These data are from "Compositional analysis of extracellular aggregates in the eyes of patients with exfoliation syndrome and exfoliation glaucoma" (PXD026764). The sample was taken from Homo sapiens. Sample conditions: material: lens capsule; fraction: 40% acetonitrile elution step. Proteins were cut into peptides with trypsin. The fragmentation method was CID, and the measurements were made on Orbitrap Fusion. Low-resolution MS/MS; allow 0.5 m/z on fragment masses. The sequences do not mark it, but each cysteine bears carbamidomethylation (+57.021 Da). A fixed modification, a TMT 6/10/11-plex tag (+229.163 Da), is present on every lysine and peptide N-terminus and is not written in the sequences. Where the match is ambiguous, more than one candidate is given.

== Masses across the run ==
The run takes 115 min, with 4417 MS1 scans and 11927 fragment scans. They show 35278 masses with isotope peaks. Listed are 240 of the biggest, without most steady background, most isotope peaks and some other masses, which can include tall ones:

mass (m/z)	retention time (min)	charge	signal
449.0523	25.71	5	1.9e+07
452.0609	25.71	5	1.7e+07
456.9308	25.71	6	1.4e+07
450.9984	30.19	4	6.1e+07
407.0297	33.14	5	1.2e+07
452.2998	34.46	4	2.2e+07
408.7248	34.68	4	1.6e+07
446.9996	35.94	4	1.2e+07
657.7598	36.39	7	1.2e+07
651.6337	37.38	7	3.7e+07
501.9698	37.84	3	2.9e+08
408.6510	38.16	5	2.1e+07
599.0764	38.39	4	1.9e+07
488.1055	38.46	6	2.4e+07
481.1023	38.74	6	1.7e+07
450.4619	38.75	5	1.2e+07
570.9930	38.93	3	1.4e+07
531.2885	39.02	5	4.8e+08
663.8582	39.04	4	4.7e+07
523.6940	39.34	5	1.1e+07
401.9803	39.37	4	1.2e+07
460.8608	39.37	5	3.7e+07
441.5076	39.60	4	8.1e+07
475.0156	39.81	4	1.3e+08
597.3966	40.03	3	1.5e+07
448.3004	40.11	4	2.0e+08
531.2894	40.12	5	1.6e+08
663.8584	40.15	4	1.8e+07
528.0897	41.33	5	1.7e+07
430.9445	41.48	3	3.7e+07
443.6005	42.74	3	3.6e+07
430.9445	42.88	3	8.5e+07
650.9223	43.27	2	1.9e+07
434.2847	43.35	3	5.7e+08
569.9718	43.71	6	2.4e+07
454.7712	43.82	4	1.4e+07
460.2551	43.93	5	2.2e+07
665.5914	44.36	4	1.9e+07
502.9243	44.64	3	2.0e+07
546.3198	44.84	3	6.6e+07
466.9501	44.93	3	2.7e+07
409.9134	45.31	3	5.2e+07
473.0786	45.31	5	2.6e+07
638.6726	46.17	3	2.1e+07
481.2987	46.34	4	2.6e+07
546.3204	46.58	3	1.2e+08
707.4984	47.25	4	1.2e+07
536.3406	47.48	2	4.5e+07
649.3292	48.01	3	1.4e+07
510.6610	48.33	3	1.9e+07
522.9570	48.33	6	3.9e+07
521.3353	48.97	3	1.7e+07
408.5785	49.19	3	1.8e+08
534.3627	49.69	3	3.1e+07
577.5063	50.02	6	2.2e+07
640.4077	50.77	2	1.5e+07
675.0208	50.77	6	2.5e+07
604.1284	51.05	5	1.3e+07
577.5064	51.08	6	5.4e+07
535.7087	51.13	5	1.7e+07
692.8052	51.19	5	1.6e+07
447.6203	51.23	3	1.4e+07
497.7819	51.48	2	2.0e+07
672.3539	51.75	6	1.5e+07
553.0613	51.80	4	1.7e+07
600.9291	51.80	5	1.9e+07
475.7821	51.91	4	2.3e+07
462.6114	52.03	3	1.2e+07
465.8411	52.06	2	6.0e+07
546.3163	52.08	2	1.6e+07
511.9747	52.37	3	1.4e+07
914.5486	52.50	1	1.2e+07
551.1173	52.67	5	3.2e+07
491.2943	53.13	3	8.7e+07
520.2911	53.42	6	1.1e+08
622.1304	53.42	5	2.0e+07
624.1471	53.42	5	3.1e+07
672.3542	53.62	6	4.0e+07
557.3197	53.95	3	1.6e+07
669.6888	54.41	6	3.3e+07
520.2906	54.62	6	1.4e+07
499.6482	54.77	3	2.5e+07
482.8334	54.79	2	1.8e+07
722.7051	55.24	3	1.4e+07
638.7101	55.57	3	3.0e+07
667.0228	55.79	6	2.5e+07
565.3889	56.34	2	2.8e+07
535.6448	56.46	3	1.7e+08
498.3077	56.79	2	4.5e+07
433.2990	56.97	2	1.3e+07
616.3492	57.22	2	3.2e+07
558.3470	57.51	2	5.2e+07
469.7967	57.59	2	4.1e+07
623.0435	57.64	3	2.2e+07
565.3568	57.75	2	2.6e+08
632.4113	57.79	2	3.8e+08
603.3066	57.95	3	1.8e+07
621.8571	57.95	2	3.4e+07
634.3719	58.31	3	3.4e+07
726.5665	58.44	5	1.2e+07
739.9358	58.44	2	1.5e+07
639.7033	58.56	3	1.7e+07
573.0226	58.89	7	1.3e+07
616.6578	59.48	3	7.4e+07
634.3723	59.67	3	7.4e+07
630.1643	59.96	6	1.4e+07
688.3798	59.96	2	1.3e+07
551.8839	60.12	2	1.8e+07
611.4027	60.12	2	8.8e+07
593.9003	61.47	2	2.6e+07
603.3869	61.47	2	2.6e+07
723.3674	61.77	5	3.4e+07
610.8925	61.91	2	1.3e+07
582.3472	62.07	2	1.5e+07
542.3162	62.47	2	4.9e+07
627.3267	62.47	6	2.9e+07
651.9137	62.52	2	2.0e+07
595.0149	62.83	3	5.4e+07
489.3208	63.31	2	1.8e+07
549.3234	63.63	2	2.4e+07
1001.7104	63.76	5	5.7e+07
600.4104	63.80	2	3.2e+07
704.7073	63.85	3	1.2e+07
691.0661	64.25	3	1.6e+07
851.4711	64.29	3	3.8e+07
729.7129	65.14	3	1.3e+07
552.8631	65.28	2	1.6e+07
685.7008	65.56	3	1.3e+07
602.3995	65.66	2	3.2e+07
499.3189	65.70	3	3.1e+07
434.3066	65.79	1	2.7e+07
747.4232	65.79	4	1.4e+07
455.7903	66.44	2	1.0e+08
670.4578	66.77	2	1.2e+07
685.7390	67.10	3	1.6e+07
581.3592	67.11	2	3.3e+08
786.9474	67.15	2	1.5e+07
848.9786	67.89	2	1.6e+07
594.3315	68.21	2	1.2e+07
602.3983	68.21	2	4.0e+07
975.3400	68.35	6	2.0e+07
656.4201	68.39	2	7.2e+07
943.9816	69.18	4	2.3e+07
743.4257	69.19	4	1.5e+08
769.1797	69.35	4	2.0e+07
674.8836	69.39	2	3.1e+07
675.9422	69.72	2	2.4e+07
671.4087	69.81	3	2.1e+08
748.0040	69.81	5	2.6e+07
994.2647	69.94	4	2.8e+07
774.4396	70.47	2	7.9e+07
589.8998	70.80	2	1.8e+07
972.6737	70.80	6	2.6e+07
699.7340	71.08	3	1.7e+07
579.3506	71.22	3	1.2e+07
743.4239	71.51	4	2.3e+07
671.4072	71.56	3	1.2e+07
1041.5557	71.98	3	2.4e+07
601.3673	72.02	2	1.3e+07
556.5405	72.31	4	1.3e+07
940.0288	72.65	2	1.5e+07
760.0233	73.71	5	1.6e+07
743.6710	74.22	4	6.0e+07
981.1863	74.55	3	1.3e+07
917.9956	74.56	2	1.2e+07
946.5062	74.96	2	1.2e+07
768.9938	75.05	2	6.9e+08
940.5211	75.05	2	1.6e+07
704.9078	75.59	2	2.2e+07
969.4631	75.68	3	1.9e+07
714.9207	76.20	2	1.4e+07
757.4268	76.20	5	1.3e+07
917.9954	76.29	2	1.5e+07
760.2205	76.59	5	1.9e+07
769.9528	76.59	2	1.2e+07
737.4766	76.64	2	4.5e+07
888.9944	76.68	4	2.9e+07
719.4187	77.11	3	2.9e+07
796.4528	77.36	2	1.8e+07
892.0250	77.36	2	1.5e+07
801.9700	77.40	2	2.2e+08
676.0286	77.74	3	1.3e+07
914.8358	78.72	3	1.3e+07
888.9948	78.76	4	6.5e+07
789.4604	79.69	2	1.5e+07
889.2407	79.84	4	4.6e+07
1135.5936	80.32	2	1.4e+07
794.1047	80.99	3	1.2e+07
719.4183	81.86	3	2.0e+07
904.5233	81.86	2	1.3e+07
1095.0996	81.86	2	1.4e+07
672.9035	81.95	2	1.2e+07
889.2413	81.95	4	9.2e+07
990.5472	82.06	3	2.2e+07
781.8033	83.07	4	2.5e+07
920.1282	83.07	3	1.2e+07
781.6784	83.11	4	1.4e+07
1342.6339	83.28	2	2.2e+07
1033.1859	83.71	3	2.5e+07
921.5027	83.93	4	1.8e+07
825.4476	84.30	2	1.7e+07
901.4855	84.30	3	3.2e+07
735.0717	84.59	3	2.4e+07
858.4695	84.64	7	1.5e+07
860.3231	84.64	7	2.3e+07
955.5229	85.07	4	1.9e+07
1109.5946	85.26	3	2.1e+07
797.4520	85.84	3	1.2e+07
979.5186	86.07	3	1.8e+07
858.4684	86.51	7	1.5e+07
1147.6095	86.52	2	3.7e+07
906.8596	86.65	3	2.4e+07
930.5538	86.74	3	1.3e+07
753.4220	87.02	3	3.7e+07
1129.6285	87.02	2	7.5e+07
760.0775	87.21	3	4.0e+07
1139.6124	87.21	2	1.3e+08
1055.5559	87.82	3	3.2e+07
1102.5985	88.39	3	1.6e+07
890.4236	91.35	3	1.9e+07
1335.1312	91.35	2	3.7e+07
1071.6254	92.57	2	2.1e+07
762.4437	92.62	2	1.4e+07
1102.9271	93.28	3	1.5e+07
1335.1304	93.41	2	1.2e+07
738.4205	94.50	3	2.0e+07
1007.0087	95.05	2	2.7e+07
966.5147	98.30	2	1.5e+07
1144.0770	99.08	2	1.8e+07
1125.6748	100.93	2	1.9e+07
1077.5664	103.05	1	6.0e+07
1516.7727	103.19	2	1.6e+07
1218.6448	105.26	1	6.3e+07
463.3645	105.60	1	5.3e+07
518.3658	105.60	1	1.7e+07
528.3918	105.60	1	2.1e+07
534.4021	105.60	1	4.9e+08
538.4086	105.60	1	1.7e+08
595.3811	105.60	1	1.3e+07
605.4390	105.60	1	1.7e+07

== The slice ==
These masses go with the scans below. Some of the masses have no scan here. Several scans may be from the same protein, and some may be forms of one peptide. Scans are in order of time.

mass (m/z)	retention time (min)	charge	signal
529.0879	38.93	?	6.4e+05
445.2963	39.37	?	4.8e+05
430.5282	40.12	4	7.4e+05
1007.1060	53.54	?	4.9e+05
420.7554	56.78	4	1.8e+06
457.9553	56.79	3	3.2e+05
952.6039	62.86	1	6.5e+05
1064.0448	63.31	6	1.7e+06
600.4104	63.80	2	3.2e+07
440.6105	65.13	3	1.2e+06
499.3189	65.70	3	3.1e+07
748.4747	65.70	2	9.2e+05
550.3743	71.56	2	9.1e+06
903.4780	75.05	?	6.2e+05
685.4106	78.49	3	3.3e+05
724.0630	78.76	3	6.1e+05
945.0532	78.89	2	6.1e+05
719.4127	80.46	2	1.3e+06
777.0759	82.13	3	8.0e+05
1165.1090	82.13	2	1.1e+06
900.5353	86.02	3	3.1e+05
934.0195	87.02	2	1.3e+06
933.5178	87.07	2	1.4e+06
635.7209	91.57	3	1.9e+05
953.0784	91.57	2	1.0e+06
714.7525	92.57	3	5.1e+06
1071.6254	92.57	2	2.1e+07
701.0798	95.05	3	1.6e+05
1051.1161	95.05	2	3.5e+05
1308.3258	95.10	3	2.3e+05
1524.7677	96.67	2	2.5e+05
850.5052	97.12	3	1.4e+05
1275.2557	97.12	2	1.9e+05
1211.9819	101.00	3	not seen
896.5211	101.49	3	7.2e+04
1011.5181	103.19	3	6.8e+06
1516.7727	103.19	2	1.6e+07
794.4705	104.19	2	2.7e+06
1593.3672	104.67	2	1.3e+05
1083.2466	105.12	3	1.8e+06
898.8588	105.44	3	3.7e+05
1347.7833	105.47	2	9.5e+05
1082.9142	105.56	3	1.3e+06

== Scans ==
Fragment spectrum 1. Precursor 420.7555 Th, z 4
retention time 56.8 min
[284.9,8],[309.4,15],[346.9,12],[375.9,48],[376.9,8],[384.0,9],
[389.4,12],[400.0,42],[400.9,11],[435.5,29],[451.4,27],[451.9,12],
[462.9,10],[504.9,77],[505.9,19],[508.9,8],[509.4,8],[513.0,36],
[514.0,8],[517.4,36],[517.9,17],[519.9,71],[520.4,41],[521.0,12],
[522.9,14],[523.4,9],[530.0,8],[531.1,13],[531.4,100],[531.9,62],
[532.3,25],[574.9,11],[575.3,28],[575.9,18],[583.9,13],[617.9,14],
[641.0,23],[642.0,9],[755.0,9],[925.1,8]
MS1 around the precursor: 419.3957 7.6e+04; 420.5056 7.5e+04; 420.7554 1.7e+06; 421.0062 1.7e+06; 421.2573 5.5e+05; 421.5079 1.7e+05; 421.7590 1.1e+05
Rank 1: GILQHFHIEK
Estimated confidence: 99%
Annotation:
y3++	309.4
y1	375.9
y1 13C	376.9
b5++	389.4
b2	400.0
b2 13C	400.9
b9+++	435.5
y5++	451.4
b6++	462.9
y2	504.9
y2 13C	505.9
b3	513.0
b3 13C	514.0
y6++	519.9
b7++	531.4
y7++	583.9
y3	617.9
b4	641.0
b4 13C	642.0
y4	755.0
b6	925.1

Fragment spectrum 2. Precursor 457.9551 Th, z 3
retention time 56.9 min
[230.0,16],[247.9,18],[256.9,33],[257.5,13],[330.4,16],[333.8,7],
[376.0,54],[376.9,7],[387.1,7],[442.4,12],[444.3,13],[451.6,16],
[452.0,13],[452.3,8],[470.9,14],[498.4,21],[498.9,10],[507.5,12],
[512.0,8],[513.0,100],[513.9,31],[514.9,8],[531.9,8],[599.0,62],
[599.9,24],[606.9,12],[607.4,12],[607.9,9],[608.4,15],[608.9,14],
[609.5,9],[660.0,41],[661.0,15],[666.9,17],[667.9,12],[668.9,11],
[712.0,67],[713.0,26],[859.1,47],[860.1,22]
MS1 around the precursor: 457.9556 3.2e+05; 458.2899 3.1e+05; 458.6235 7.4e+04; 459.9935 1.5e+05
Rank 1: IQQLFHK
Estimated confidence: 98%
Annotation:
y2++	256.9
y3++	330.4
y1	376.0
y1 13C	376.9
y4++	387.1
precursor-H2O+++	452.0
b2	470.9
b6++	498.4
y2	513.0
y2 13C	513.9
b3	599.0
b3 13C	599.9
y3	660.0
y3 13C	661.0
b4	712.0
b4 13C	713.0
b5	859.1
b5 13C	860.1

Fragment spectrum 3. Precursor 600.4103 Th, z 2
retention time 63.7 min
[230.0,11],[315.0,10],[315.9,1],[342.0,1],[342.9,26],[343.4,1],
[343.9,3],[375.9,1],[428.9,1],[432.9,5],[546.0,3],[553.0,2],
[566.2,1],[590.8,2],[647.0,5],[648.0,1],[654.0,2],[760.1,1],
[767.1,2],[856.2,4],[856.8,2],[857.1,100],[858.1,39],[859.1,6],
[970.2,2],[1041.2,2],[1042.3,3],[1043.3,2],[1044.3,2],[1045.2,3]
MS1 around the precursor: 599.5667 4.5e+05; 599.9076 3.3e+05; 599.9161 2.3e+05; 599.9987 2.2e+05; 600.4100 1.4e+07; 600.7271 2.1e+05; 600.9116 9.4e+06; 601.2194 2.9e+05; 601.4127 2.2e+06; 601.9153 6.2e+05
Rank 1: IPITLGK
Estimated confidence: 98%
Annotation:
a1	315.0
b1	342.9
y1	375.9
y2	432.9
y3	546.0
b3	553.0
y4	647.0
y4 13C	648.0
b5	767.1
y6	857.1
y6 13C	858.1

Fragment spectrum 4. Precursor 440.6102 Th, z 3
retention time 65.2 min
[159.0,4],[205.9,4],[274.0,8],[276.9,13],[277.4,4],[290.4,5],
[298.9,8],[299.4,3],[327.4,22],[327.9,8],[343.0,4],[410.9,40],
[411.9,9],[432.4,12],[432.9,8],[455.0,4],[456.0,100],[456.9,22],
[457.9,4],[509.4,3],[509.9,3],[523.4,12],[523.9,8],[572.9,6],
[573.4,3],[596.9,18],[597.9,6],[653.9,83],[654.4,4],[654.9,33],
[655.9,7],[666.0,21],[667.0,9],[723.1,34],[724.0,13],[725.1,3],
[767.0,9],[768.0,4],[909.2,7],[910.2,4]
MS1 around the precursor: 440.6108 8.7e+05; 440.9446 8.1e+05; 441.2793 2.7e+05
Rank 1: LIPLGWHVR
Estimated confidence: 99%
Annotation:
y3++	205.9
y2	274.0
b3++	276.9
y4++	298.9
y5++	327.4
b1	343.0
y3	410.9
y3 13C	411.9
y7++	432.4
b6++	455.0
b2	456.0
b2 13C	456.9
b7++	523.4
b8++	572.9
y4	596.9
y4 13C	597.9
y5	653.9
b4	666.0
b4 13C	667.0
b5	723.1
b5 13C	724.0
y6	767.0
y6 13C	768.0
b6	909.2
b6 13C	910.2

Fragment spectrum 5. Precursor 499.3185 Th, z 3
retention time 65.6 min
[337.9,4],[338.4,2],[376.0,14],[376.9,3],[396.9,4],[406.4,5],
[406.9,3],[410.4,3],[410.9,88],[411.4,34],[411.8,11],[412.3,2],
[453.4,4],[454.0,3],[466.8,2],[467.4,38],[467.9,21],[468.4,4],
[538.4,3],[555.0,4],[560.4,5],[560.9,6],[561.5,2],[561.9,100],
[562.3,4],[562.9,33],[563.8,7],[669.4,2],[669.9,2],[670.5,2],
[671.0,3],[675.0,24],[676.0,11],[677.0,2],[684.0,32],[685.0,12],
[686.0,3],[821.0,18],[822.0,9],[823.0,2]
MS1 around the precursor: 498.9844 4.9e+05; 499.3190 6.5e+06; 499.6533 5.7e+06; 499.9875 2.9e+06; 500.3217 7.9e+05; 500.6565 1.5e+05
Rank 1: LLVEHIWK
Estimated confidence: 90%
Annotation:
y1	376.0
y1 13C	376.9
y4++	406.4
b5++	410.9
b6++	467.4
b3	555.0
y2	561.9
y3	675.0
y3 13C	676.0
b4	684.0
b4 13C	685.0
b5	821.0
b5 13C	822.0

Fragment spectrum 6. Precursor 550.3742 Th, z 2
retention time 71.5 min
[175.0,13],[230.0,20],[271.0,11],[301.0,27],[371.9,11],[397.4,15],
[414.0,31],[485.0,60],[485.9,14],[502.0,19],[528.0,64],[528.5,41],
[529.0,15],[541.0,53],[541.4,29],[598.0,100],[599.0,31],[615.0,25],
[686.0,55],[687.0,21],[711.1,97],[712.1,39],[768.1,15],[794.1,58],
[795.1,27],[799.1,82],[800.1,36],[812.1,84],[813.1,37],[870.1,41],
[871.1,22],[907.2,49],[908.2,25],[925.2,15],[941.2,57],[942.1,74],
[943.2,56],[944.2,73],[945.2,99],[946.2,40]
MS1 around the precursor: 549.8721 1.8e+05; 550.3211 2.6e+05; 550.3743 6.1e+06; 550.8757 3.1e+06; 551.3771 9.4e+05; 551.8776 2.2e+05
Rank 1: ALAILTLR
Estimated confidence: 99%
Annotation:
y1	175.0
b1	301.0
y3-NH3	371.9
b2	414.0
b3	485.0
b3 13C	485.9
y4	502.0
precursor-H2O++	541.0
b4	598.0
b4 13C	599.0
y5	615.0
y6	686.0
y6 13C	687.0
b5	711.1
b5 13C	712.1
y7	799.1
y7 13C	800.1
b6	812.1
b6 13C	813.1
b7-H2O	907.2
b7-H2O 13C	908.2
b7	925.2

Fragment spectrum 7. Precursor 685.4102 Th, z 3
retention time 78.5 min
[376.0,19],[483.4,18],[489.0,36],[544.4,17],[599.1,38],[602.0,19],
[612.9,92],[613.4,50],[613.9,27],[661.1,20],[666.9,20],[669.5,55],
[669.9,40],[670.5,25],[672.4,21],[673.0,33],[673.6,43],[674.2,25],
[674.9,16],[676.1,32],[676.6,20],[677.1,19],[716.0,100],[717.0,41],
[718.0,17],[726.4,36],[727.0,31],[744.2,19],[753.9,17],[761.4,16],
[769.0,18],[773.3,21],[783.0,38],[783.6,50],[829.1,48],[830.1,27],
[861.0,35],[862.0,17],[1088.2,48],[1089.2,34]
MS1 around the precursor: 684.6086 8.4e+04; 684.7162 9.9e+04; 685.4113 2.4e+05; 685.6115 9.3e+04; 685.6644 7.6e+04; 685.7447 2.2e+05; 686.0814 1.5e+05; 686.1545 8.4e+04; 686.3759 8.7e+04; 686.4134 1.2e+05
Rank 1: AGQFLDNLHINLLK
Estimated confidence: 98%
Annotation:
y1	376.0
y6++	483.4
y2	489.0
b8++	544.4
y3	602.0
b9++	612.9
b10-NH3++ or b10-H2O++	661.1
b10++	669.5
y4	716.0
y4 13C	717.0
b11++	726.4
b12++	783.6
y5	829.1
y5 13C	830.1
b6	861.0
b6 13C	862.0
b8	1088.2
b8 13C	1089.2

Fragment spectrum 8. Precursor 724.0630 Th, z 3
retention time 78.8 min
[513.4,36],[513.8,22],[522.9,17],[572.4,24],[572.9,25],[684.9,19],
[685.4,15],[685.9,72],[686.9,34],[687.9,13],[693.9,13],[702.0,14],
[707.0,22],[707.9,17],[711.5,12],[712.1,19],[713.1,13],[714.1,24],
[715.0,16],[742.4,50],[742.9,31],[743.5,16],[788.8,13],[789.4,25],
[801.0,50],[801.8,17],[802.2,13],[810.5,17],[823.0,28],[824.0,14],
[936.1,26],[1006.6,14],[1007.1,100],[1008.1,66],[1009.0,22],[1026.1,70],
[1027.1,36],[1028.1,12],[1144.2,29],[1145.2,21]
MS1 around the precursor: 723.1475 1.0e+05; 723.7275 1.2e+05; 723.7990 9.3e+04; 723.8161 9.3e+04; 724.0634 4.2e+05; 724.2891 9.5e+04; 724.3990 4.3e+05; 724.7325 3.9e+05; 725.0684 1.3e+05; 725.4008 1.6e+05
Rank 1: AFFEVLAHPQN(deam)YFK
Estimated confidence: 90%
Annotation:
y6++	513.4
y2	522.9
b8++	572.4
b10++	684.9
y3	685.9
y3 13C	686.9
b11++	742.4
y4	801.0
b5	823.0
b6	936.1
b7	1007.1
b7 13C	1008.1
y6	1026.1
y6 13C	1027.1
b8	1144.2
b8 13C	1145.2

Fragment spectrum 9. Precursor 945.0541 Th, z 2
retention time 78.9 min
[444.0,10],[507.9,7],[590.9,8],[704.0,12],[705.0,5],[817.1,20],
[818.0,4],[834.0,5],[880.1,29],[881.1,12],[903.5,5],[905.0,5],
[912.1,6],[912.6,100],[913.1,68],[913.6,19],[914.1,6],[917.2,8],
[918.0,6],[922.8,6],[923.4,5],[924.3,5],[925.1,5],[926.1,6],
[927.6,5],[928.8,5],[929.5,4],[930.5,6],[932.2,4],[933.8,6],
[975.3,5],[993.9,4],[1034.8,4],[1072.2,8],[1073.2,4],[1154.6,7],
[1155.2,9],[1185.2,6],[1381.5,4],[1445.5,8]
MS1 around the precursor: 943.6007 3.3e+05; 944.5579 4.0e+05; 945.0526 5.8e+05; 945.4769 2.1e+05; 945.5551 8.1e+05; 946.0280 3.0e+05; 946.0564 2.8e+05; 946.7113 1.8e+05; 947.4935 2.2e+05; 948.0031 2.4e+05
Rank 1: VDFILQPLGM(ox)GPK
Estimated confidence: 90%
Annotation:
b2	444.0
b3	590.9
b4	704.0
b4 13C	705.0
b5	817.1
b5 13C	818.0
a6	917.2
y7-H2O	926.1
y8	1072.2
y8 13C	1073.2
y9	1185.2
y11	1445.5

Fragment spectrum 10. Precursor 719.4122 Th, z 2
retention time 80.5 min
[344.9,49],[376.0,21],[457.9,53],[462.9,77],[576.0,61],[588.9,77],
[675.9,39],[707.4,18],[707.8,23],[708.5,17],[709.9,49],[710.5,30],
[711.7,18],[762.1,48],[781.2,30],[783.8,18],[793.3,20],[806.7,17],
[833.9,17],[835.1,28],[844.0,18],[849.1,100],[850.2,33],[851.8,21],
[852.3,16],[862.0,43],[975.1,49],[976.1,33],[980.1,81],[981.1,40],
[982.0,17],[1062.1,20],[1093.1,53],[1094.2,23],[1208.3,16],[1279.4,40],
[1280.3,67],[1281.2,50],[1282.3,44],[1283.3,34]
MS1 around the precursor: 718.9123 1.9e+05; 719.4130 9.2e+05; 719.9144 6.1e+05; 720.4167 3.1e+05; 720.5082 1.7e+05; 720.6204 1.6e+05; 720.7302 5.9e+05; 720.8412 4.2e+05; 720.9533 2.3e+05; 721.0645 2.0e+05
Rank 1: DIMSWLSK
Estimated confidence: 99%
Annotation:
b1	344.9
y1	376.0
b2	457.9
y2	462.9
y3	576.0
b3	588.9
b4	675.9
precursor-H2O++	709.9
y4	762.1
b5-H2O	844.0
y5	849.1
y5 13C	850.2
b5	862.0
b6	975.1
b6 13C	976.1
y6	980.1
y6 13C	981.1
b7	1062.1
y7	1093.1
y7 13C	1094.2

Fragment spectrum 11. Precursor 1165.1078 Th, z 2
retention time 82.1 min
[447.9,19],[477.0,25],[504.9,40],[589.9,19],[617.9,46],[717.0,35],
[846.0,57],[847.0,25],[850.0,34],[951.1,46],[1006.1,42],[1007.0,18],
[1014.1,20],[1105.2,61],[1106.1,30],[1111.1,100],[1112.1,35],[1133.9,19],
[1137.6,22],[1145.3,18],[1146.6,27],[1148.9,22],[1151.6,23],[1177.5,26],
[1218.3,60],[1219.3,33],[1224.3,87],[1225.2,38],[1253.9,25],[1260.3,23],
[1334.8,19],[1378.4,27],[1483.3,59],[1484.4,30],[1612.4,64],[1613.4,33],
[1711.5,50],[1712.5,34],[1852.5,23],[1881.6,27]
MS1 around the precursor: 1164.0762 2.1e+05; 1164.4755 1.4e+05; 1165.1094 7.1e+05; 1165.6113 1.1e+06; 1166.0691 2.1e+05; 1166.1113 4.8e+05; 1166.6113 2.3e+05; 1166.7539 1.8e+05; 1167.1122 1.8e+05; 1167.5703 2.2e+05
Rank 1: AFGIVECVLCTCNVTK
Estimated confidence: 95%
Annotation:
b2	447.9
y2 or a3	477.0
b3	504.9
a4	589.9
b4	617.9
b5	717.0
y5	850.0
y6	951.1
b7	1006.1
b7 13C	1007.0
b8	1105.2
b8 13C	1106.1
y7	1111.1
y7 13C	1112.1
b9	1218.3
b9 13C	1219.3
y8	1224.3
y8 13C	1225.2
b10	1378.4
y10	1483.3
y10 13C	1484.4
y11	1612.4
y11 13C	1613.4
y12	1711.5
y12 13C	1712.5
b14	1852.5
y14	1881.6

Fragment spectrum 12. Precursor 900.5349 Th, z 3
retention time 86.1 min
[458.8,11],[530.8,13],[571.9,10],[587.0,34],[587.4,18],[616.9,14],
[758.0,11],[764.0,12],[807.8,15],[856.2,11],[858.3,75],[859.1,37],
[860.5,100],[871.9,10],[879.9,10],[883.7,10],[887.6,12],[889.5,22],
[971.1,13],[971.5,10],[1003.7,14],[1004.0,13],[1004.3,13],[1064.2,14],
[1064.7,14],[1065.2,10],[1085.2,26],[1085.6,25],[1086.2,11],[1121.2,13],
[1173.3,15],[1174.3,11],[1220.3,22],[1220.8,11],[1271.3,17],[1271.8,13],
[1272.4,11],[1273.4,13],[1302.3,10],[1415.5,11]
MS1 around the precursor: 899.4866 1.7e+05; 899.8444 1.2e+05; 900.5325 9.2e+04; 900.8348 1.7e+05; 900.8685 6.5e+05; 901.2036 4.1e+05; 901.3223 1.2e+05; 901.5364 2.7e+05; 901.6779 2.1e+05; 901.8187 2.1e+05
Rank 1: ASAISVTVLNVIEGPVFRPGSK
Estimated confidence: 90%
Annotation:
b3	458.8
b4	571.9
y9++	587.0
y4	616.9
y12++ or b6	758.0
b13++	764.0
b7	859.1
y16++	971.1
y18++	1064.7
y19++	1121.2
y9	1173.3
y9 13C	1174.3
y10	1302.3
y11	1415.5

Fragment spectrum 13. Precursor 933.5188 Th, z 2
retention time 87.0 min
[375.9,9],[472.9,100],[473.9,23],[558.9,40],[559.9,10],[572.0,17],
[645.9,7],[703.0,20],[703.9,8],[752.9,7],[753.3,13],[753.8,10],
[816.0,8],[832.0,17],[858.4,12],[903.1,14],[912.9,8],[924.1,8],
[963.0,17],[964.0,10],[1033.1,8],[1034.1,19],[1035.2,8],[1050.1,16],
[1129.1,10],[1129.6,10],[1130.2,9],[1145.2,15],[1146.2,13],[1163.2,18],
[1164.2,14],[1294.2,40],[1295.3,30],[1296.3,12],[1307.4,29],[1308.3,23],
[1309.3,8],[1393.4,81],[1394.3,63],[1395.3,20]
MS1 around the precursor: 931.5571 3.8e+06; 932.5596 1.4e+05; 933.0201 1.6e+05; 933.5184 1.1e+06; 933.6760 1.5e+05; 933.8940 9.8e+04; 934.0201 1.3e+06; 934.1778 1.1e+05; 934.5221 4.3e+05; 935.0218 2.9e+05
Rank 1: TIDSWMSIMVPK
Estimated confidence: 99%
Annotation:
y1	375.9
y2	472.9
y2 13C	473.9
b3	558.9
b3 13C	559.9
y3	572.0
b4	645.9
y4	703.0
y4 13C	703.9
b5	832.0
y6	903.1
precursor-H2O++	924.1
b6	963.0
b6 13C	964.0
b7	1050.1
b8-H2O	1145.2
b8-H2O 13C	1146.2
b8	1163.2
b8 13C	1164.2
b9	1294.2
b9 13C	1295.3
y9	1307.4
y9 13C	1308.3
b10	1393.4
b10 13C	1394.3

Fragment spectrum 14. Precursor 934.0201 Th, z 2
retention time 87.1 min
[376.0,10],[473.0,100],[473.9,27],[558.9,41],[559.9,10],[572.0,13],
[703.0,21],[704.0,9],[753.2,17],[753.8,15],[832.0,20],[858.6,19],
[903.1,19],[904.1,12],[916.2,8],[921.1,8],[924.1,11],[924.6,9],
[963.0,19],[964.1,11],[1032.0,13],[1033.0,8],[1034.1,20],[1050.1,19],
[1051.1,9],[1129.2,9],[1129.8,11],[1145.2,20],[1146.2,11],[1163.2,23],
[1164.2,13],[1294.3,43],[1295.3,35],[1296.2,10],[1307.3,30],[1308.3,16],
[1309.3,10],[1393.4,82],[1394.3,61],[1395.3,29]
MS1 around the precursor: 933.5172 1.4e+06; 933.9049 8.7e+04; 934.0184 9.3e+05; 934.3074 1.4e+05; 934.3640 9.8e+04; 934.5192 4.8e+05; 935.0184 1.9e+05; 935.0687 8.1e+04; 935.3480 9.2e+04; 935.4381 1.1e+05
Rank 1: TIDSWMSIMVPK selected as M+1
Estimated confidence: 99%
Annotation:
y1	376.0
y2	473.0
y2 13C	473.9
b3	558.9
b3 13C	559.9
y3	572.0
y4	703.0
y4 13C	704.0
b5	832.0
y6	903.1
y6 13C	904.1
precursor-H2O++	924.1
b7-H2O	1032.0
b7-H2O 13C	1033.0
y7	1034.1
b7	1050.1
b7 13C	1051.1
b8-H2O	1145.2
b8-H2O 13C	1146.2
b8	1163.2
b8 13C	1164.2
b9	1294.3
b9 13C	1295.3
y9	1307.3
y9 13C	1308.3
b10	1393.4
b10 13C	1394.3

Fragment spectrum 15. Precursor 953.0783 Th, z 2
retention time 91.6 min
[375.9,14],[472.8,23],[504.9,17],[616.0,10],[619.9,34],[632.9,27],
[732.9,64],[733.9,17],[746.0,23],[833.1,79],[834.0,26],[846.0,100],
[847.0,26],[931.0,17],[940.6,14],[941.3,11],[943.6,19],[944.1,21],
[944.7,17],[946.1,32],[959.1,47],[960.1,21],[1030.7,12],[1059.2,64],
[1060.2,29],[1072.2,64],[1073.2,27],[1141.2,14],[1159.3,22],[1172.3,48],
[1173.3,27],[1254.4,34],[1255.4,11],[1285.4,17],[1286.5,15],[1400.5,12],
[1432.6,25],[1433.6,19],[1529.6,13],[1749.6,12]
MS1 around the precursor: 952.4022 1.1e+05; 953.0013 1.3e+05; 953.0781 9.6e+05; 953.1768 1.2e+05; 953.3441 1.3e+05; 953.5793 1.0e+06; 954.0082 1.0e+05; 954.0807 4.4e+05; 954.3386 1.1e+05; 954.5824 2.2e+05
Rank 1: NEFLLLLSLQEK
Estimated confidence: 99%
Annotation:
y1	375.9
b2	472.8
y2	504.9
y3-NH3	616.0
b3	619.9
y3	632.9
b4	732.9
b4 13C	733.9
y4	746.0
y5	833.1
y5 13C	834.0
b5	846.0
b5 13C	847.0
precursor-H2O++	943.6
y6	946.1
b6	959.1
b6 13C	960.1
y7	1059.2
y7 13C	1060.2
b7	1072.2
b7 13C	1073.2
b8-H2O	1141.2
b8	1159.3
y8	1172.3
y8 13C	1173.3
b9-H2O	1254.4
b9-H2O 13C	1255.4
y9	1285.4
y9 13C	1286.5
b10	1400.5
y10	1432.6
y10 13C	1433.6
b11	1529.6

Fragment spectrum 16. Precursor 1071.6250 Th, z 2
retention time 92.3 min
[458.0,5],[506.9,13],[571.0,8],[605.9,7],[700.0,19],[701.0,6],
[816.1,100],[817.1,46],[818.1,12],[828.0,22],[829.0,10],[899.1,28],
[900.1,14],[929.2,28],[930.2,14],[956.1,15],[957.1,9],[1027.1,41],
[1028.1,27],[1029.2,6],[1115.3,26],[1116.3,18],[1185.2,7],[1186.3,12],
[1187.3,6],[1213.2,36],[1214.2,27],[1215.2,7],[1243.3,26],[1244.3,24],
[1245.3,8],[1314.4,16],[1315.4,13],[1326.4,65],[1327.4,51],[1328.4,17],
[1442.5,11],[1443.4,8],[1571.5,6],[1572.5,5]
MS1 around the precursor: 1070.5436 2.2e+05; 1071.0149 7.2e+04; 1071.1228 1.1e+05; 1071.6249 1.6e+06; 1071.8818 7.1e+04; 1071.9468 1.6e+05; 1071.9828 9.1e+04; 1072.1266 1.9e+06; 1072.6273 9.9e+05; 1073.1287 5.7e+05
Rank 1: EVLEQAGAWIPLVMK
Estimated confidence: 99%
Annotation:
b2	458.0
y2	506.9
b3	571.0
y3	605.9
b4	700.0
b4 13C	701.0
y5	816.1
y5 13C	817.1
b5	828.0
b5 13C	829.0
b6	899.1
b6 13C	900.1
y6	929.2
y6 13C	930.2
b7	956.1
b7 13C	957.1
b8	1027.1
b8 13C	1028.1
y7	1115.3
y7 13C	1116.3
a9	1185.2
y8	1186.3
y8 13C	1187.3
b9	1213.2
b9 13C	1214.2
y9	1243.3
y9 13C	1244.3
y10	1314.4
y10 13C	1315.4
b10	1326.4
b10 13C	1327.4
y11	1442.5
y11 13C	1443.4
y12	1571.5
y12 13C	1572.5

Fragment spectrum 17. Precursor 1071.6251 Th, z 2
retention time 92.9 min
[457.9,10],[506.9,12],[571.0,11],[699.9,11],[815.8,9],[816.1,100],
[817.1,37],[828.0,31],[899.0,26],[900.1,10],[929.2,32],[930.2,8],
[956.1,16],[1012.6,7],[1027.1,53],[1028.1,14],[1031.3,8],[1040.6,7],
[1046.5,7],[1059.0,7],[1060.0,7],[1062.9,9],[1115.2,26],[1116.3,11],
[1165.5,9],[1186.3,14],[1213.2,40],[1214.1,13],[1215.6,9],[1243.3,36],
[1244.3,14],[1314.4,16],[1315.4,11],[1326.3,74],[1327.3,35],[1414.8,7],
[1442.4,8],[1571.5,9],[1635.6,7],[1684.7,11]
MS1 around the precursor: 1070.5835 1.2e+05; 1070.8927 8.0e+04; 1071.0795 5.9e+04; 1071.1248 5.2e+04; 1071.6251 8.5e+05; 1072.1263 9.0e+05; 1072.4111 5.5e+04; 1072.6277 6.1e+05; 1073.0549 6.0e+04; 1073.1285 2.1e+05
Same precursor as scan 16. The peaks in common include that scan's y5, y6, y7, y8, y9, y10, y11 and y12.
Rank 1: EVLEQAGAWIPLVMK
Estimated confidence: 99%
Annotation:
b2	457.9
y2	506.9
b3	571.0
b4	699.9
y5	816.1
y5 13C	817.1
b5	828.0
b6	899.0
b6 13C	900.1
y6	929.2
y6 13C	930.2
b7	956.1
b8	1027.1
b8 13C	1028.1
y7	1115.2
y7 13C	1116.3
y8	1186.3
b9	1213.2
b9 13C	1214.1
y9	1243.3
y9 13C	1244.3
y10	1314.4
y10 13C	1315.4
b10	1326.3
b10 13C	1327.3
y11	1442.4
y12	1571.5
b13	1635.6
y13	1684.7

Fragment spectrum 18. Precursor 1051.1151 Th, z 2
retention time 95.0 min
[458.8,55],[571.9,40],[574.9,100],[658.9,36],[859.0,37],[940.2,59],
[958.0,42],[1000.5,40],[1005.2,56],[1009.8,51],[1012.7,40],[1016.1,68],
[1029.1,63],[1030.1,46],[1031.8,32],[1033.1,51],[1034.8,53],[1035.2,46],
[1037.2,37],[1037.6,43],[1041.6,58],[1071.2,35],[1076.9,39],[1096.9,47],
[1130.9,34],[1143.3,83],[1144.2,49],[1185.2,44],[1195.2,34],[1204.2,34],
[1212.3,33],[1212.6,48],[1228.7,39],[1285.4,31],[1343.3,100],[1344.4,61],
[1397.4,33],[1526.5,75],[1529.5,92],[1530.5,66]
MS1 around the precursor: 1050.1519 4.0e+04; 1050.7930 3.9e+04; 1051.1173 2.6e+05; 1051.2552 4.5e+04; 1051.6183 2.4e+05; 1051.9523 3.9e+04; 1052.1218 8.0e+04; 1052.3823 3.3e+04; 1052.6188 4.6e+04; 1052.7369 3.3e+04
Against scan 12, the neutral mass is about 598.37 Da lighter. Shared peaks include scan 12's b3, b4 and b7. Moved by the same mass: that scan's y9 to 574.9 (y5 here).
Rank 1: ASAISVTVLNVIEGPVFR
Estimated confidence: 98%
Annotation:
b3	458.8
b4	571.9
y5	574.9
b5	658.9
b7	859.0
b8-H2O	940.2
precursor-H2O++	1041.6
b9	1071.2
y10	1143.3
y10 13C	1144.2
b10	1185.2
y12	1343.3
y12 13C	1344.4
b12	1397.4
b13	1526.5
y14	1529.5
y14 13C	1530.5

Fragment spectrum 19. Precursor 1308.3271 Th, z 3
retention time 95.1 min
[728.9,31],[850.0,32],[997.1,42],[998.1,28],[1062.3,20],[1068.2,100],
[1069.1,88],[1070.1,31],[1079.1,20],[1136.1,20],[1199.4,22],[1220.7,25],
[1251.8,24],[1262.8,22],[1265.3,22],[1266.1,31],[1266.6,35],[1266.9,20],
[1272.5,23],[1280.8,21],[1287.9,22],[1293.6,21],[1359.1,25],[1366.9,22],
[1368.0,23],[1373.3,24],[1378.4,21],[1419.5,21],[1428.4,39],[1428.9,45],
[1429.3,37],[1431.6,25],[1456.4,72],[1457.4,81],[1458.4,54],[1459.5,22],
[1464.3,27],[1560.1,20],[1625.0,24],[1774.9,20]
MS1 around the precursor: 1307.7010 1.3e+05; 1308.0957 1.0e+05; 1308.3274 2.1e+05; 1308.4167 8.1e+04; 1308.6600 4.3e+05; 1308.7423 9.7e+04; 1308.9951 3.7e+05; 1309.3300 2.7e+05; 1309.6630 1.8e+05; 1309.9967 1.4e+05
Rank 1: FLCSLFAPVCLDDLDETIQPCHSLCVQVK
Estimated confidence: 90%
Annotation:
y10++	728.9
b5	850.0
b6	997.1
b6 13C	998.1
y7	1062.3
b7	1068.2
y17++	1136.1
y8	1199.4
y22++	1428.4
y10	1456.4
y10 13C	1457.4

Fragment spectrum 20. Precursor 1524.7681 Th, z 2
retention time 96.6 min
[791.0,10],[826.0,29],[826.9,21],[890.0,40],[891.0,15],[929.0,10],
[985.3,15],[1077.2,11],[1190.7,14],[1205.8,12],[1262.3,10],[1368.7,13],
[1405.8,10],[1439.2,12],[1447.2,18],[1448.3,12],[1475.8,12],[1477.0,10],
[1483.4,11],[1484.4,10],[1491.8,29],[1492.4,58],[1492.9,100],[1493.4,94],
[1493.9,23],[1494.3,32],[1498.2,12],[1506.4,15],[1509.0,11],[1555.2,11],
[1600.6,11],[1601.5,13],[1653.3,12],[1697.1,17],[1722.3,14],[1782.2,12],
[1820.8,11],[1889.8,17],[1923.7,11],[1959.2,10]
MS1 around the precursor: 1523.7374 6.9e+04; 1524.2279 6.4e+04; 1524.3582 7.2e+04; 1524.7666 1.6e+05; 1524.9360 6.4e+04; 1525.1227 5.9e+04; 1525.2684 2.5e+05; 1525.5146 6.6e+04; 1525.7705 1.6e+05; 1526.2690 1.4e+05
Rank 1: M(ox)DWLVPATCEPIQSVFFFSGDK
Estimated confidence: 90%
Annotation:
b4	791.0
b5	890.0
b5 13C	891.0
y6	929.0
y9	1262.3
y12	1600.6
y12 13C	1601.5
y14	1889.8

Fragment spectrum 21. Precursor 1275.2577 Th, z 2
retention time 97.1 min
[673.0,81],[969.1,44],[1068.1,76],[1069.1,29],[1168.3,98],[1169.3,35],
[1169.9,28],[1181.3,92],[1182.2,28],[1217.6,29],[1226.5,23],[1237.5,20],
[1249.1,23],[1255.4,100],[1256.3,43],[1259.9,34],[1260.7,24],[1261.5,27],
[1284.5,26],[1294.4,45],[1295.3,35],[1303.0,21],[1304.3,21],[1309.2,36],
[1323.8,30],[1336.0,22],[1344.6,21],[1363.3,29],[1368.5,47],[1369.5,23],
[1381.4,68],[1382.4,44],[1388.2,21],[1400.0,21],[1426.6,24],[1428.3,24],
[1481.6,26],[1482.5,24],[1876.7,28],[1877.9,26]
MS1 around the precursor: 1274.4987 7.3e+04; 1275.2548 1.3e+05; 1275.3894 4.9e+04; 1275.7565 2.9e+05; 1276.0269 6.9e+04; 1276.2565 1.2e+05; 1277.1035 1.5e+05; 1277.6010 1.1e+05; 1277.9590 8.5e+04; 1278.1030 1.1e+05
Rank 1: ATYFGSIVLLSPAVIDSPLK
Estimated confidence: 90%
Annotation:
y4	673.0
b7	969.1
b8	1068.1
b8 13C	1069.1
y9	1168.3
y9 13C	1169.3
b9	1181.3
b9 13C	1182.2
y10	1255.4
y10 13C	1256.3
b10	1294.4
b10 13C	1295.3
y11	1368.5
y11 13C	1369.5
b11	1381.4
b11 13C	1382.4
y12	1481.6
y12 13C	1482.5
b16	1876.7
b16 13C	1877.9

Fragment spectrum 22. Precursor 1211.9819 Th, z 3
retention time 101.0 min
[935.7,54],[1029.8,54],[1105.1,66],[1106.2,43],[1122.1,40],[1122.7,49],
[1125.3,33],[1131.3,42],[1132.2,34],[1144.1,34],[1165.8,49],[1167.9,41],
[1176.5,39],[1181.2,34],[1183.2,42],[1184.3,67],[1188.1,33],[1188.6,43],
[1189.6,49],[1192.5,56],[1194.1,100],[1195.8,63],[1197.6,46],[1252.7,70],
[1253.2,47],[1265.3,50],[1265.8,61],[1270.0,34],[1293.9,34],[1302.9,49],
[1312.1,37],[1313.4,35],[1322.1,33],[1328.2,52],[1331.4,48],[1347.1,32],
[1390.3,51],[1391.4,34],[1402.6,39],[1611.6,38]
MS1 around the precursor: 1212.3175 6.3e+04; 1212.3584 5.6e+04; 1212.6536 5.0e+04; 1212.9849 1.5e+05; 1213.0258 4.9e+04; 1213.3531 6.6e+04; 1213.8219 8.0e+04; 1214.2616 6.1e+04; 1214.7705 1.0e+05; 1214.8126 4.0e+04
Rank 1: GQKPNFVIILADDMGWGDLGANWAETK
Estimated confidence: 45%
Annotation:
b13++	935.7
b15++	1029.8
b16++	1122.7
y21++	1252.7
b19++	1265.3
b20++	1293.9

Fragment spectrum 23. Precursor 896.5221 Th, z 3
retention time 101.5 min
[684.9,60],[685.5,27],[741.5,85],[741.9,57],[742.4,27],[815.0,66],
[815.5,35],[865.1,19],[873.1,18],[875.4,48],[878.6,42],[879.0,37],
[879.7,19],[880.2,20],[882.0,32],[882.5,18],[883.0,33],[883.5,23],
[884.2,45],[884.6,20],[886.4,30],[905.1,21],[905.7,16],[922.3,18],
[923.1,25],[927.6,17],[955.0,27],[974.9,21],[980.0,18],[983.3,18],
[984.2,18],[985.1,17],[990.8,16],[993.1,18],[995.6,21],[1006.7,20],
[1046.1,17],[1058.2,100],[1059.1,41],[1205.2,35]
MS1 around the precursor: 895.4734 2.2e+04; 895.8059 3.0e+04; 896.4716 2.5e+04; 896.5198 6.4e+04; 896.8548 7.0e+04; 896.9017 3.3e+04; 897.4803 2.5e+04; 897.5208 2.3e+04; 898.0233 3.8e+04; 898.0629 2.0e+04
Rank 1: LAPDPSLVIYAIFPSGGVVADK
Estimated confidence: 60%
Annotation:
b11++	684.9
b12++	741.5
b13++	815.0
y15++	883.0
b7	923.1
y9	1058.2
y9 13C	1059.1
y10	1205.2

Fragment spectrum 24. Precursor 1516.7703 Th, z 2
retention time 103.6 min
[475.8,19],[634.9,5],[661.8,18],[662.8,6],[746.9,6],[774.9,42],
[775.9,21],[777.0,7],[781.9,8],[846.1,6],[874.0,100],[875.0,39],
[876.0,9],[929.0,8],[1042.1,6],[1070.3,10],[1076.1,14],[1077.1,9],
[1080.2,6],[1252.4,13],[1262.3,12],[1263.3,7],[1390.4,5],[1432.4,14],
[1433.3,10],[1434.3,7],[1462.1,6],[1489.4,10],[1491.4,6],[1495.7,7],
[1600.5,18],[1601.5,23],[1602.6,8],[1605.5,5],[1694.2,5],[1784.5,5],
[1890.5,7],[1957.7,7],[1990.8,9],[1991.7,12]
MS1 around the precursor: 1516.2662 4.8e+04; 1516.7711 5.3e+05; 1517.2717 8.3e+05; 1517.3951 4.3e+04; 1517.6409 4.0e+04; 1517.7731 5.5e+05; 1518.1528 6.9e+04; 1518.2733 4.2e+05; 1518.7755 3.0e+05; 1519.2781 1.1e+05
Against scan 20, this peptide measures about 16.00 Da lighter. The peaks in common include scan 20's y6, y9 and y12. Shifted by that mass: that scan's b4 to 774.9, b5 to 874.0.
Rank 1: MDWLVPATCEPIQSVFFFSGDK
Estimated confidence: 99%
Annotation:
b2	475.8
y4	634.9
b3	661.8
b3 13C	662.8
b4	774.9
b4 13C	775.9
y5	781.9
a5	846.1
b5	874.0
b5 13C	875.0
y6	929.0
b7	1042.1
y7	1076.1
y7 13C	1077.1
y17++	1080.2
y9	1262.3
y9 13C	1263.3
y10	1390.4
b10	1432.4
b10 13C	1433.3
y12	1600.5
y12 13C	1601.5
y15	1990.8
y15 13C	1991.7

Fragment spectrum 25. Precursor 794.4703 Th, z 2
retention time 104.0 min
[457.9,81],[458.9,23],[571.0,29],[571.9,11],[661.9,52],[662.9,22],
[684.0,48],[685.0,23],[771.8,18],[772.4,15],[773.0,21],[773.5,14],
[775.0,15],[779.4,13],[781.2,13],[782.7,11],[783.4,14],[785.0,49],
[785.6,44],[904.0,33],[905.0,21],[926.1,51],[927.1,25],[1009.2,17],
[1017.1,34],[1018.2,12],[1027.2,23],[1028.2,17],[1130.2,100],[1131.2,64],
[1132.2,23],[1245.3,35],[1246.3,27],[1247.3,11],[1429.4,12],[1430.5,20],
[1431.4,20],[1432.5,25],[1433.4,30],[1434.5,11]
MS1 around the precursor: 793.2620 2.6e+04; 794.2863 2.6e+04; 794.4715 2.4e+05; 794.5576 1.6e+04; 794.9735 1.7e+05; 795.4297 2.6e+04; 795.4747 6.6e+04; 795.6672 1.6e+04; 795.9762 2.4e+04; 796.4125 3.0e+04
Rank 1: LDLLLETWISR
Estimated confidence: 95%
Annotation:
b2	457.9
b2 13C	458.9
b3	571.0
b3 13C	571.9
y5	661.9
y5 13C	662.9
b4	684.0
b4 13C	685.0
y6-H2O	773.0
precursor-H2O++	785.0
y7	904.0
y7 13C	905.0
b6	926.1
b6 13C	927.1
b7-H2O	1009.2
y8	1017.1
y8 13C	1018.2
b7	1027.2
b7 13C	1028.2
y9	1130.2
y9 13C	1131.2
y10	1245.3
y10 13C	1246.3

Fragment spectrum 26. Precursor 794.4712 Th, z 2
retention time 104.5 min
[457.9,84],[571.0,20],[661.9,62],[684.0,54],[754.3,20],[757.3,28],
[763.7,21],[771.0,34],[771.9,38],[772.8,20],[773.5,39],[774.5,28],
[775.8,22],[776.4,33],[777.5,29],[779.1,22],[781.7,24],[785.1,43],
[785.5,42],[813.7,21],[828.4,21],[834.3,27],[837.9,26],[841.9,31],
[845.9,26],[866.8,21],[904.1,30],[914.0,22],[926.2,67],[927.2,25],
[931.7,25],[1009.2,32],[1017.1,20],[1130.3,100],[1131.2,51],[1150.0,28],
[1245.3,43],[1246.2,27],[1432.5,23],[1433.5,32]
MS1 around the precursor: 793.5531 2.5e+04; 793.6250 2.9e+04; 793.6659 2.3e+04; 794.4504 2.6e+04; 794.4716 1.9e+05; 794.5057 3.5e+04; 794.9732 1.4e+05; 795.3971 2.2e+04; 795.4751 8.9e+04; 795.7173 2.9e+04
The same precursor as scan 25. Recurring here: that scan's b3, b4, b6, y5, y7, y8, y9 and y10.
Rank 1: LDLLLETWISR
Estimated confidence: 90%
Annotation:
b2	457.9
b3	571.0
y5	661.9
b4	684.0
b5-H2O	779.1
precursor-H2O++	785.1
y7	904.1
b6	926.2
b6 13C	927.2
b7-H2O	1009.2
y8	1017.1
y9	1130.3
y9 13C	1131.2
y10	1245.3
y10 13C	1246.2

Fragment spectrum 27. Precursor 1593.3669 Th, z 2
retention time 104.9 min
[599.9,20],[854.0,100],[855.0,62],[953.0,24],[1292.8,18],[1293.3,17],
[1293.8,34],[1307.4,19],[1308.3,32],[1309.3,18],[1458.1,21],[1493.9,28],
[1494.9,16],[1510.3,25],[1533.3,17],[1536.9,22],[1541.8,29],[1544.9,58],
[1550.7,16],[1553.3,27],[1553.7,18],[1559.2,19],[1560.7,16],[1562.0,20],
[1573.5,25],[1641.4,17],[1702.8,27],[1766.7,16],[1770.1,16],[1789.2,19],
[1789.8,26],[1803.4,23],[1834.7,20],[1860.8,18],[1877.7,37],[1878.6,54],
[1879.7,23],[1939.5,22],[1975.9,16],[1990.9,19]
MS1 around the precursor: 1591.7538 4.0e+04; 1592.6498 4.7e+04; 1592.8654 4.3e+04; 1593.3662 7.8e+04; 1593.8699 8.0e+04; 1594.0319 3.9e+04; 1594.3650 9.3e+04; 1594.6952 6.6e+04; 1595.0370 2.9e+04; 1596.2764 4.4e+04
Rank 1: LAWPPLLTADSGYYVLELVPSAQPGAAR selected as M+1
Estimated confidence: 30%
Other contenders: SATVRVHITVLDENDNAPQFSEKR selected as M+1 (confidence 5%)
More than one peptide fits the precursor and some of the fragments.
Annotation for the first candidate:
b3	599.9
y9	854.0
y9 13C	855.0
y25++	1292.8
b10	1307.4
y13	1308.3
y13 13C	1309.3
y18	1877.7
y18 13C	1878.6

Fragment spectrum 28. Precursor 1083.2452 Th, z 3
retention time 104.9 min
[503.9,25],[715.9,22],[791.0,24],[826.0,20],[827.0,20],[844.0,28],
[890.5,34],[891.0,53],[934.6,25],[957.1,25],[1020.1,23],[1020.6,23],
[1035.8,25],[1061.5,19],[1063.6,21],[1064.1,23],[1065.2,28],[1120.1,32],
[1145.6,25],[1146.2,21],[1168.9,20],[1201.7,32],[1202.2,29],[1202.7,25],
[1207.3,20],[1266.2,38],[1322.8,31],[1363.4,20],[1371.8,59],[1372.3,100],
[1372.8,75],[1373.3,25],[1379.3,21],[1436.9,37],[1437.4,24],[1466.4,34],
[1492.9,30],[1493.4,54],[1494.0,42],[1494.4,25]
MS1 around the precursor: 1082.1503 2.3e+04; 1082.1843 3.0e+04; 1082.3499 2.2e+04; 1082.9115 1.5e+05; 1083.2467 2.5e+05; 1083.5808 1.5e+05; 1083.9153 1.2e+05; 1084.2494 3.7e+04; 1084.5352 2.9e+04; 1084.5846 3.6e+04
Rank 1: VVHAVEVALATFN(deam)AESNGSYLQLVEISR selected as M+1
Estimated confidence: 70%
Other contenders: VVHAVEVALATFNAESNGSYLQ(deam)LVEISR selected as M+1 (confidence 15%)
Annotation for the first candidate:
y4	503.9
b13++	791.0
b14++ or y7-NH3	827.0
y7	844.0
y16++	890.5
b16++	934.6
y8	957.1
b18++	1020.6
b19++	1064.1
b20++	1145.6
b21++	1201.7
y10	1207.3
b22++	1266.2
b23++	1322.8
b24-NH3++ or b24-H2O++	1363.4
b24++	1372.3
b25++	1436.9
b12	1466.4
b26++	1493.4

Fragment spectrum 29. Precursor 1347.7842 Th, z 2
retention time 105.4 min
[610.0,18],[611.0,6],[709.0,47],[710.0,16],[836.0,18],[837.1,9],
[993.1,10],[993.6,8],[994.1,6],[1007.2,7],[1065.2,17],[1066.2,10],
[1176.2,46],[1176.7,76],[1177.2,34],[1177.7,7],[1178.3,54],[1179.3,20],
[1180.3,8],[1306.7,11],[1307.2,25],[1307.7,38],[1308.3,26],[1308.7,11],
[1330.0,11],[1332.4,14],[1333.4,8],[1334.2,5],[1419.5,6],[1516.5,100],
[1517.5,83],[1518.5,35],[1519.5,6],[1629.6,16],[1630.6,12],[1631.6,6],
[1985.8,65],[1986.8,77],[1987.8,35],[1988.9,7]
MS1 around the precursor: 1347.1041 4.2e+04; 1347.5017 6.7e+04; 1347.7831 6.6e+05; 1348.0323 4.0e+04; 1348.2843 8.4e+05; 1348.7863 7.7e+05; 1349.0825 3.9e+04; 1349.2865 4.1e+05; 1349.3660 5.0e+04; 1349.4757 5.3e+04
Rank 1: IPGIVPMQIPSPEVFEELIK
Estimated confidence: 90%
Annotation:
b4	610.0
b4 13C	611.0
b5	709.0
b5 13C	710.0
y15++	993.1
y6	1007.2
b8	1065.2
b8 13C	1066.2
y19++	1176.7
b9	1178.3
b9 13C	1179.3
y9	1332.4
y9 13C	1333.4
y10	1419.5
y11	1516.5
y11 13C	1517.5
y12	1629.6
y12 13C	1630.6
y15	1985.8
y15 13C	1986.8

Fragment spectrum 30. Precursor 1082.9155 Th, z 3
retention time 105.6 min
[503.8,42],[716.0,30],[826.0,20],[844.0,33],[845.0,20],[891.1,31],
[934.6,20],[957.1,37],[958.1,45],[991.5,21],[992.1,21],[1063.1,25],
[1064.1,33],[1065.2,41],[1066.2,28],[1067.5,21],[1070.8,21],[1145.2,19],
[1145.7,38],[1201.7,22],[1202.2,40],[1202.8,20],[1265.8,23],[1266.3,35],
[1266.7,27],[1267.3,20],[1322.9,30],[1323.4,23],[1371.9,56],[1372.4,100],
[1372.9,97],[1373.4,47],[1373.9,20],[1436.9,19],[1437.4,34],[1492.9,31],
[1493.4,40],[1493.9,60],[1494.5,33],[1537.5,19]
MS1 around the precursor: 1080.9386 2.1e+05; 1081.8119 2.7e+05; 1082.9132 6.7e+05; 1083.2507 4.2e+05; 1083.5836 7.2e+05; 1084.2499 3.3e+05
Rank 1: VVHAVEVALATFNAESN(deam)GSYLQLVEISR
Estimated confidence: 70%
Other contenders: VVHAVEVALATFNAESNGSYLQ(deam)LVEISR (confidence 5%)
Localization is not certain.
Annotation for the first candidate:
y4	503.8
y6	716.0
b14++ or y7-H2O	826.0
b15++ or y16++	891.1
y8	957.1
b17++	992.1
b19++	1064.1
b20++	1145.7
b21++	1202.2
b22++	1266.3
b23++	1322.9
b24++	1372.4
b25++	1436.9
b26++	1493.4

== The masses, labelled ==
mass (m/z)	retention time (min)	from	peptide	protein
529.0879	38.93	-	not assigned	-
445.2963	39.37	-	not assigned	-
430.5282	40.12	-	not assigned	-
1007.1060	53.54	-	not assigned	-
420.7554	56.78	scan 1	GILQHFHIEK	CHRDL1
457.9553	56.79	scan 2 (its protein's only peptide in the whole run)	IQQLFHK	ANGPTL4 (rests on one peptide)
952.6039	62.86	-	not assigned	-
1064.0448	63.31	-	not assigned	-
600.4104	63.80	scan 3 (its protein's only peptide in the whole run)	IPITLGK	LIPC (rests on one peptide)
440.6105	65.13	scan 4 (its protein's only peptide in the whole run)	LIPLGWHVR	RS1 (rests on one peptide)
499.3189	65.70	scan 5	LLVEHIWK	RBP3
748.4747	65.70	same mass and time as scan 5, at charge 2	LLVEHIWK	RBP3
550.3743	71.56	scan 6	ALAILTLR	RBP3
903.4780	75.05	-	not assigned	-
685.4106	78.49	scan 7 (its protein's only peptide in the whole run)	AGQFLDNLHINLLK	UGGT2 (rests on one peptide)
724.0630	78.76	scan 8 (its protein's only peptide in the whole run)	AFFEVLAHPQN(deam)YFK	SCUBE3 (rests on one peptide)
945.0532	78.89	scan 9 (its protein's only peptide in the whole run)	VDFILQPLGM(ox)GPK	CPZ (rests on one peptide)
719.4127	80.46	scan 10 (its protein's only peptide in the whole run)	DIMSWLSK	BMP3 (rests on one peptide)
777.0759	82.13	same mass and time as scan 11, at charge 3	AFGIVECVLCTCNVTK	CHRDL1
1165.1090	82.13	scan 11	AFGIVECVLCTCNVTK	CHRDL1
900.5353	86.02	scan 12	ASAISVTVLNVIEGPVFRPGSK	DSG1, a contaminant
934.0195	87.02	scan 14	TIDSWMSIMVPK selected as M+1	SERPINE2
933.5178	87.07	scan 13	TIDSWMSIMVPK	SERPINE2
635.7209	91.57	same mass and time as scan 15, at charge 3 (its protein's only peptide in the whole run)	NEFLLLLSLQEK	DIPK1B (rests on one peptide)
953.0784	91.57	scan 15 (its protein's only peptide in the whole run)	NEFLLLLSLQEK	DIPK1B (rests on one peptide)
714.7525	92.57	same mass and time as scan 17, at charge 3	EVLEQAGAWIPLVMK	SFRP2
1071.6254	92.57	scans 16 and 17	EVLEQAGAWIPLVMK	SFRP2
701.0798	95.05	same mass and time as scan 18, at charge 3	ASAISVTVLNVIEGPVFR	DSG1, a contaminant
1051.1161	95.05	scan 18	ASAISVTVLNVIEGPVFR	DSG1, a contaminant
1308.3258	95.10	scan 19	FLCSLFAPVCLDDLDETIQPCHSLCVQVK	SFRP2
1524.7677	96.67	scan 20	M(ox)DWLVPATCEPIQSVFFFSGDK	VTN
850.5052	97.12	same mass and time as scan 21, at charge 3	ATYFGSIVLLSPAVIDSPLK	PLTP
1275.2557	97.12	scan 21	ATYFGSIVLLSPAVIDSPLK	PLTP
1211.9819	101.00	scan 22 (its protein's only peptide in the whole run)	GQKPNFVIILADDMGWGDLGANWAETK (only a guess)	ARSG, if the peptide is right (rests on one peptide)
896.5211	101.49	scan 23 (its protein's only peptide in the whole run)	LAPDPSLVIYAIFPSGGVVADK (uncertain)	A2ML1, if the peptide is right (rests on one peptide)
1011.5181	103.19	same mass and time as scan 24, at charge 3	MDWLVPATCEPIQSVFFFSGDK	VTN
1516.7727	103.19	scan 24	MDWLVPATCEPIQSVFFFSGDK	VTN
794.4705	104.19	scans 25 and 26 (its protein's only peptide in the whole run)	LDLLLETWISR	LFNG (rests on one peptide)
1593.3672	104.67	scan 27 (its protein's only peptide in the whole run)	LAWPPLLTADSGYYVLELVPSAQPGAAR selected as M+1 (only a guess)	VWA1, if the peptide is right (rests on one peptide)
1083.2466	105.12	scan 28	VVHAVEVALATFN(deam)AESNGSYLQLVEISR selected as M+1 (uncertain)	AHSG of Bos taurus, a contaminant
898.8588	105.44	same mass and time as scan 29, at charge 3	IPGIVPMQIPSPEVFEELIK	RBP3
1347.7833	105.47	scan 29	IPGIVPMQIPSPEVFEELIK	RBP3
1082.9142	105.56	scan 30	VVHAVEVALATFNAESN(deam)GSYLQLVEISR (uncertain)	AHSG of Bos taurus, a contaminant, if the peptide is right

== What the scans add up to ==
- Scans 1 and 11: 2 peptides of Chordin-like protein 1 (CHRDL1, Q9BU40). These scans cover residues 279-294 and 384-393 of its 456 residues.
- Scans 5, 6 and 29: 3 peptides of Retinol-binding protein 3 (RBP3, P10745). These scans cover residues 316-323, 1011-1030 and 1062-1069 of its 1247 residues.
- Scans 12 and 18: 2 peptides of Desmoglein-1 (DSG1, Q02413), a common contaminant. These scans cover residues 369-390 of its 1049 residues.
- Scans 16, 17 and 19: 2 peptides of Secreted frizzled-related protein 2 (SFRP2, Q96HF1). These scans cover residues 71-85 and 94-122 of its 295 residues.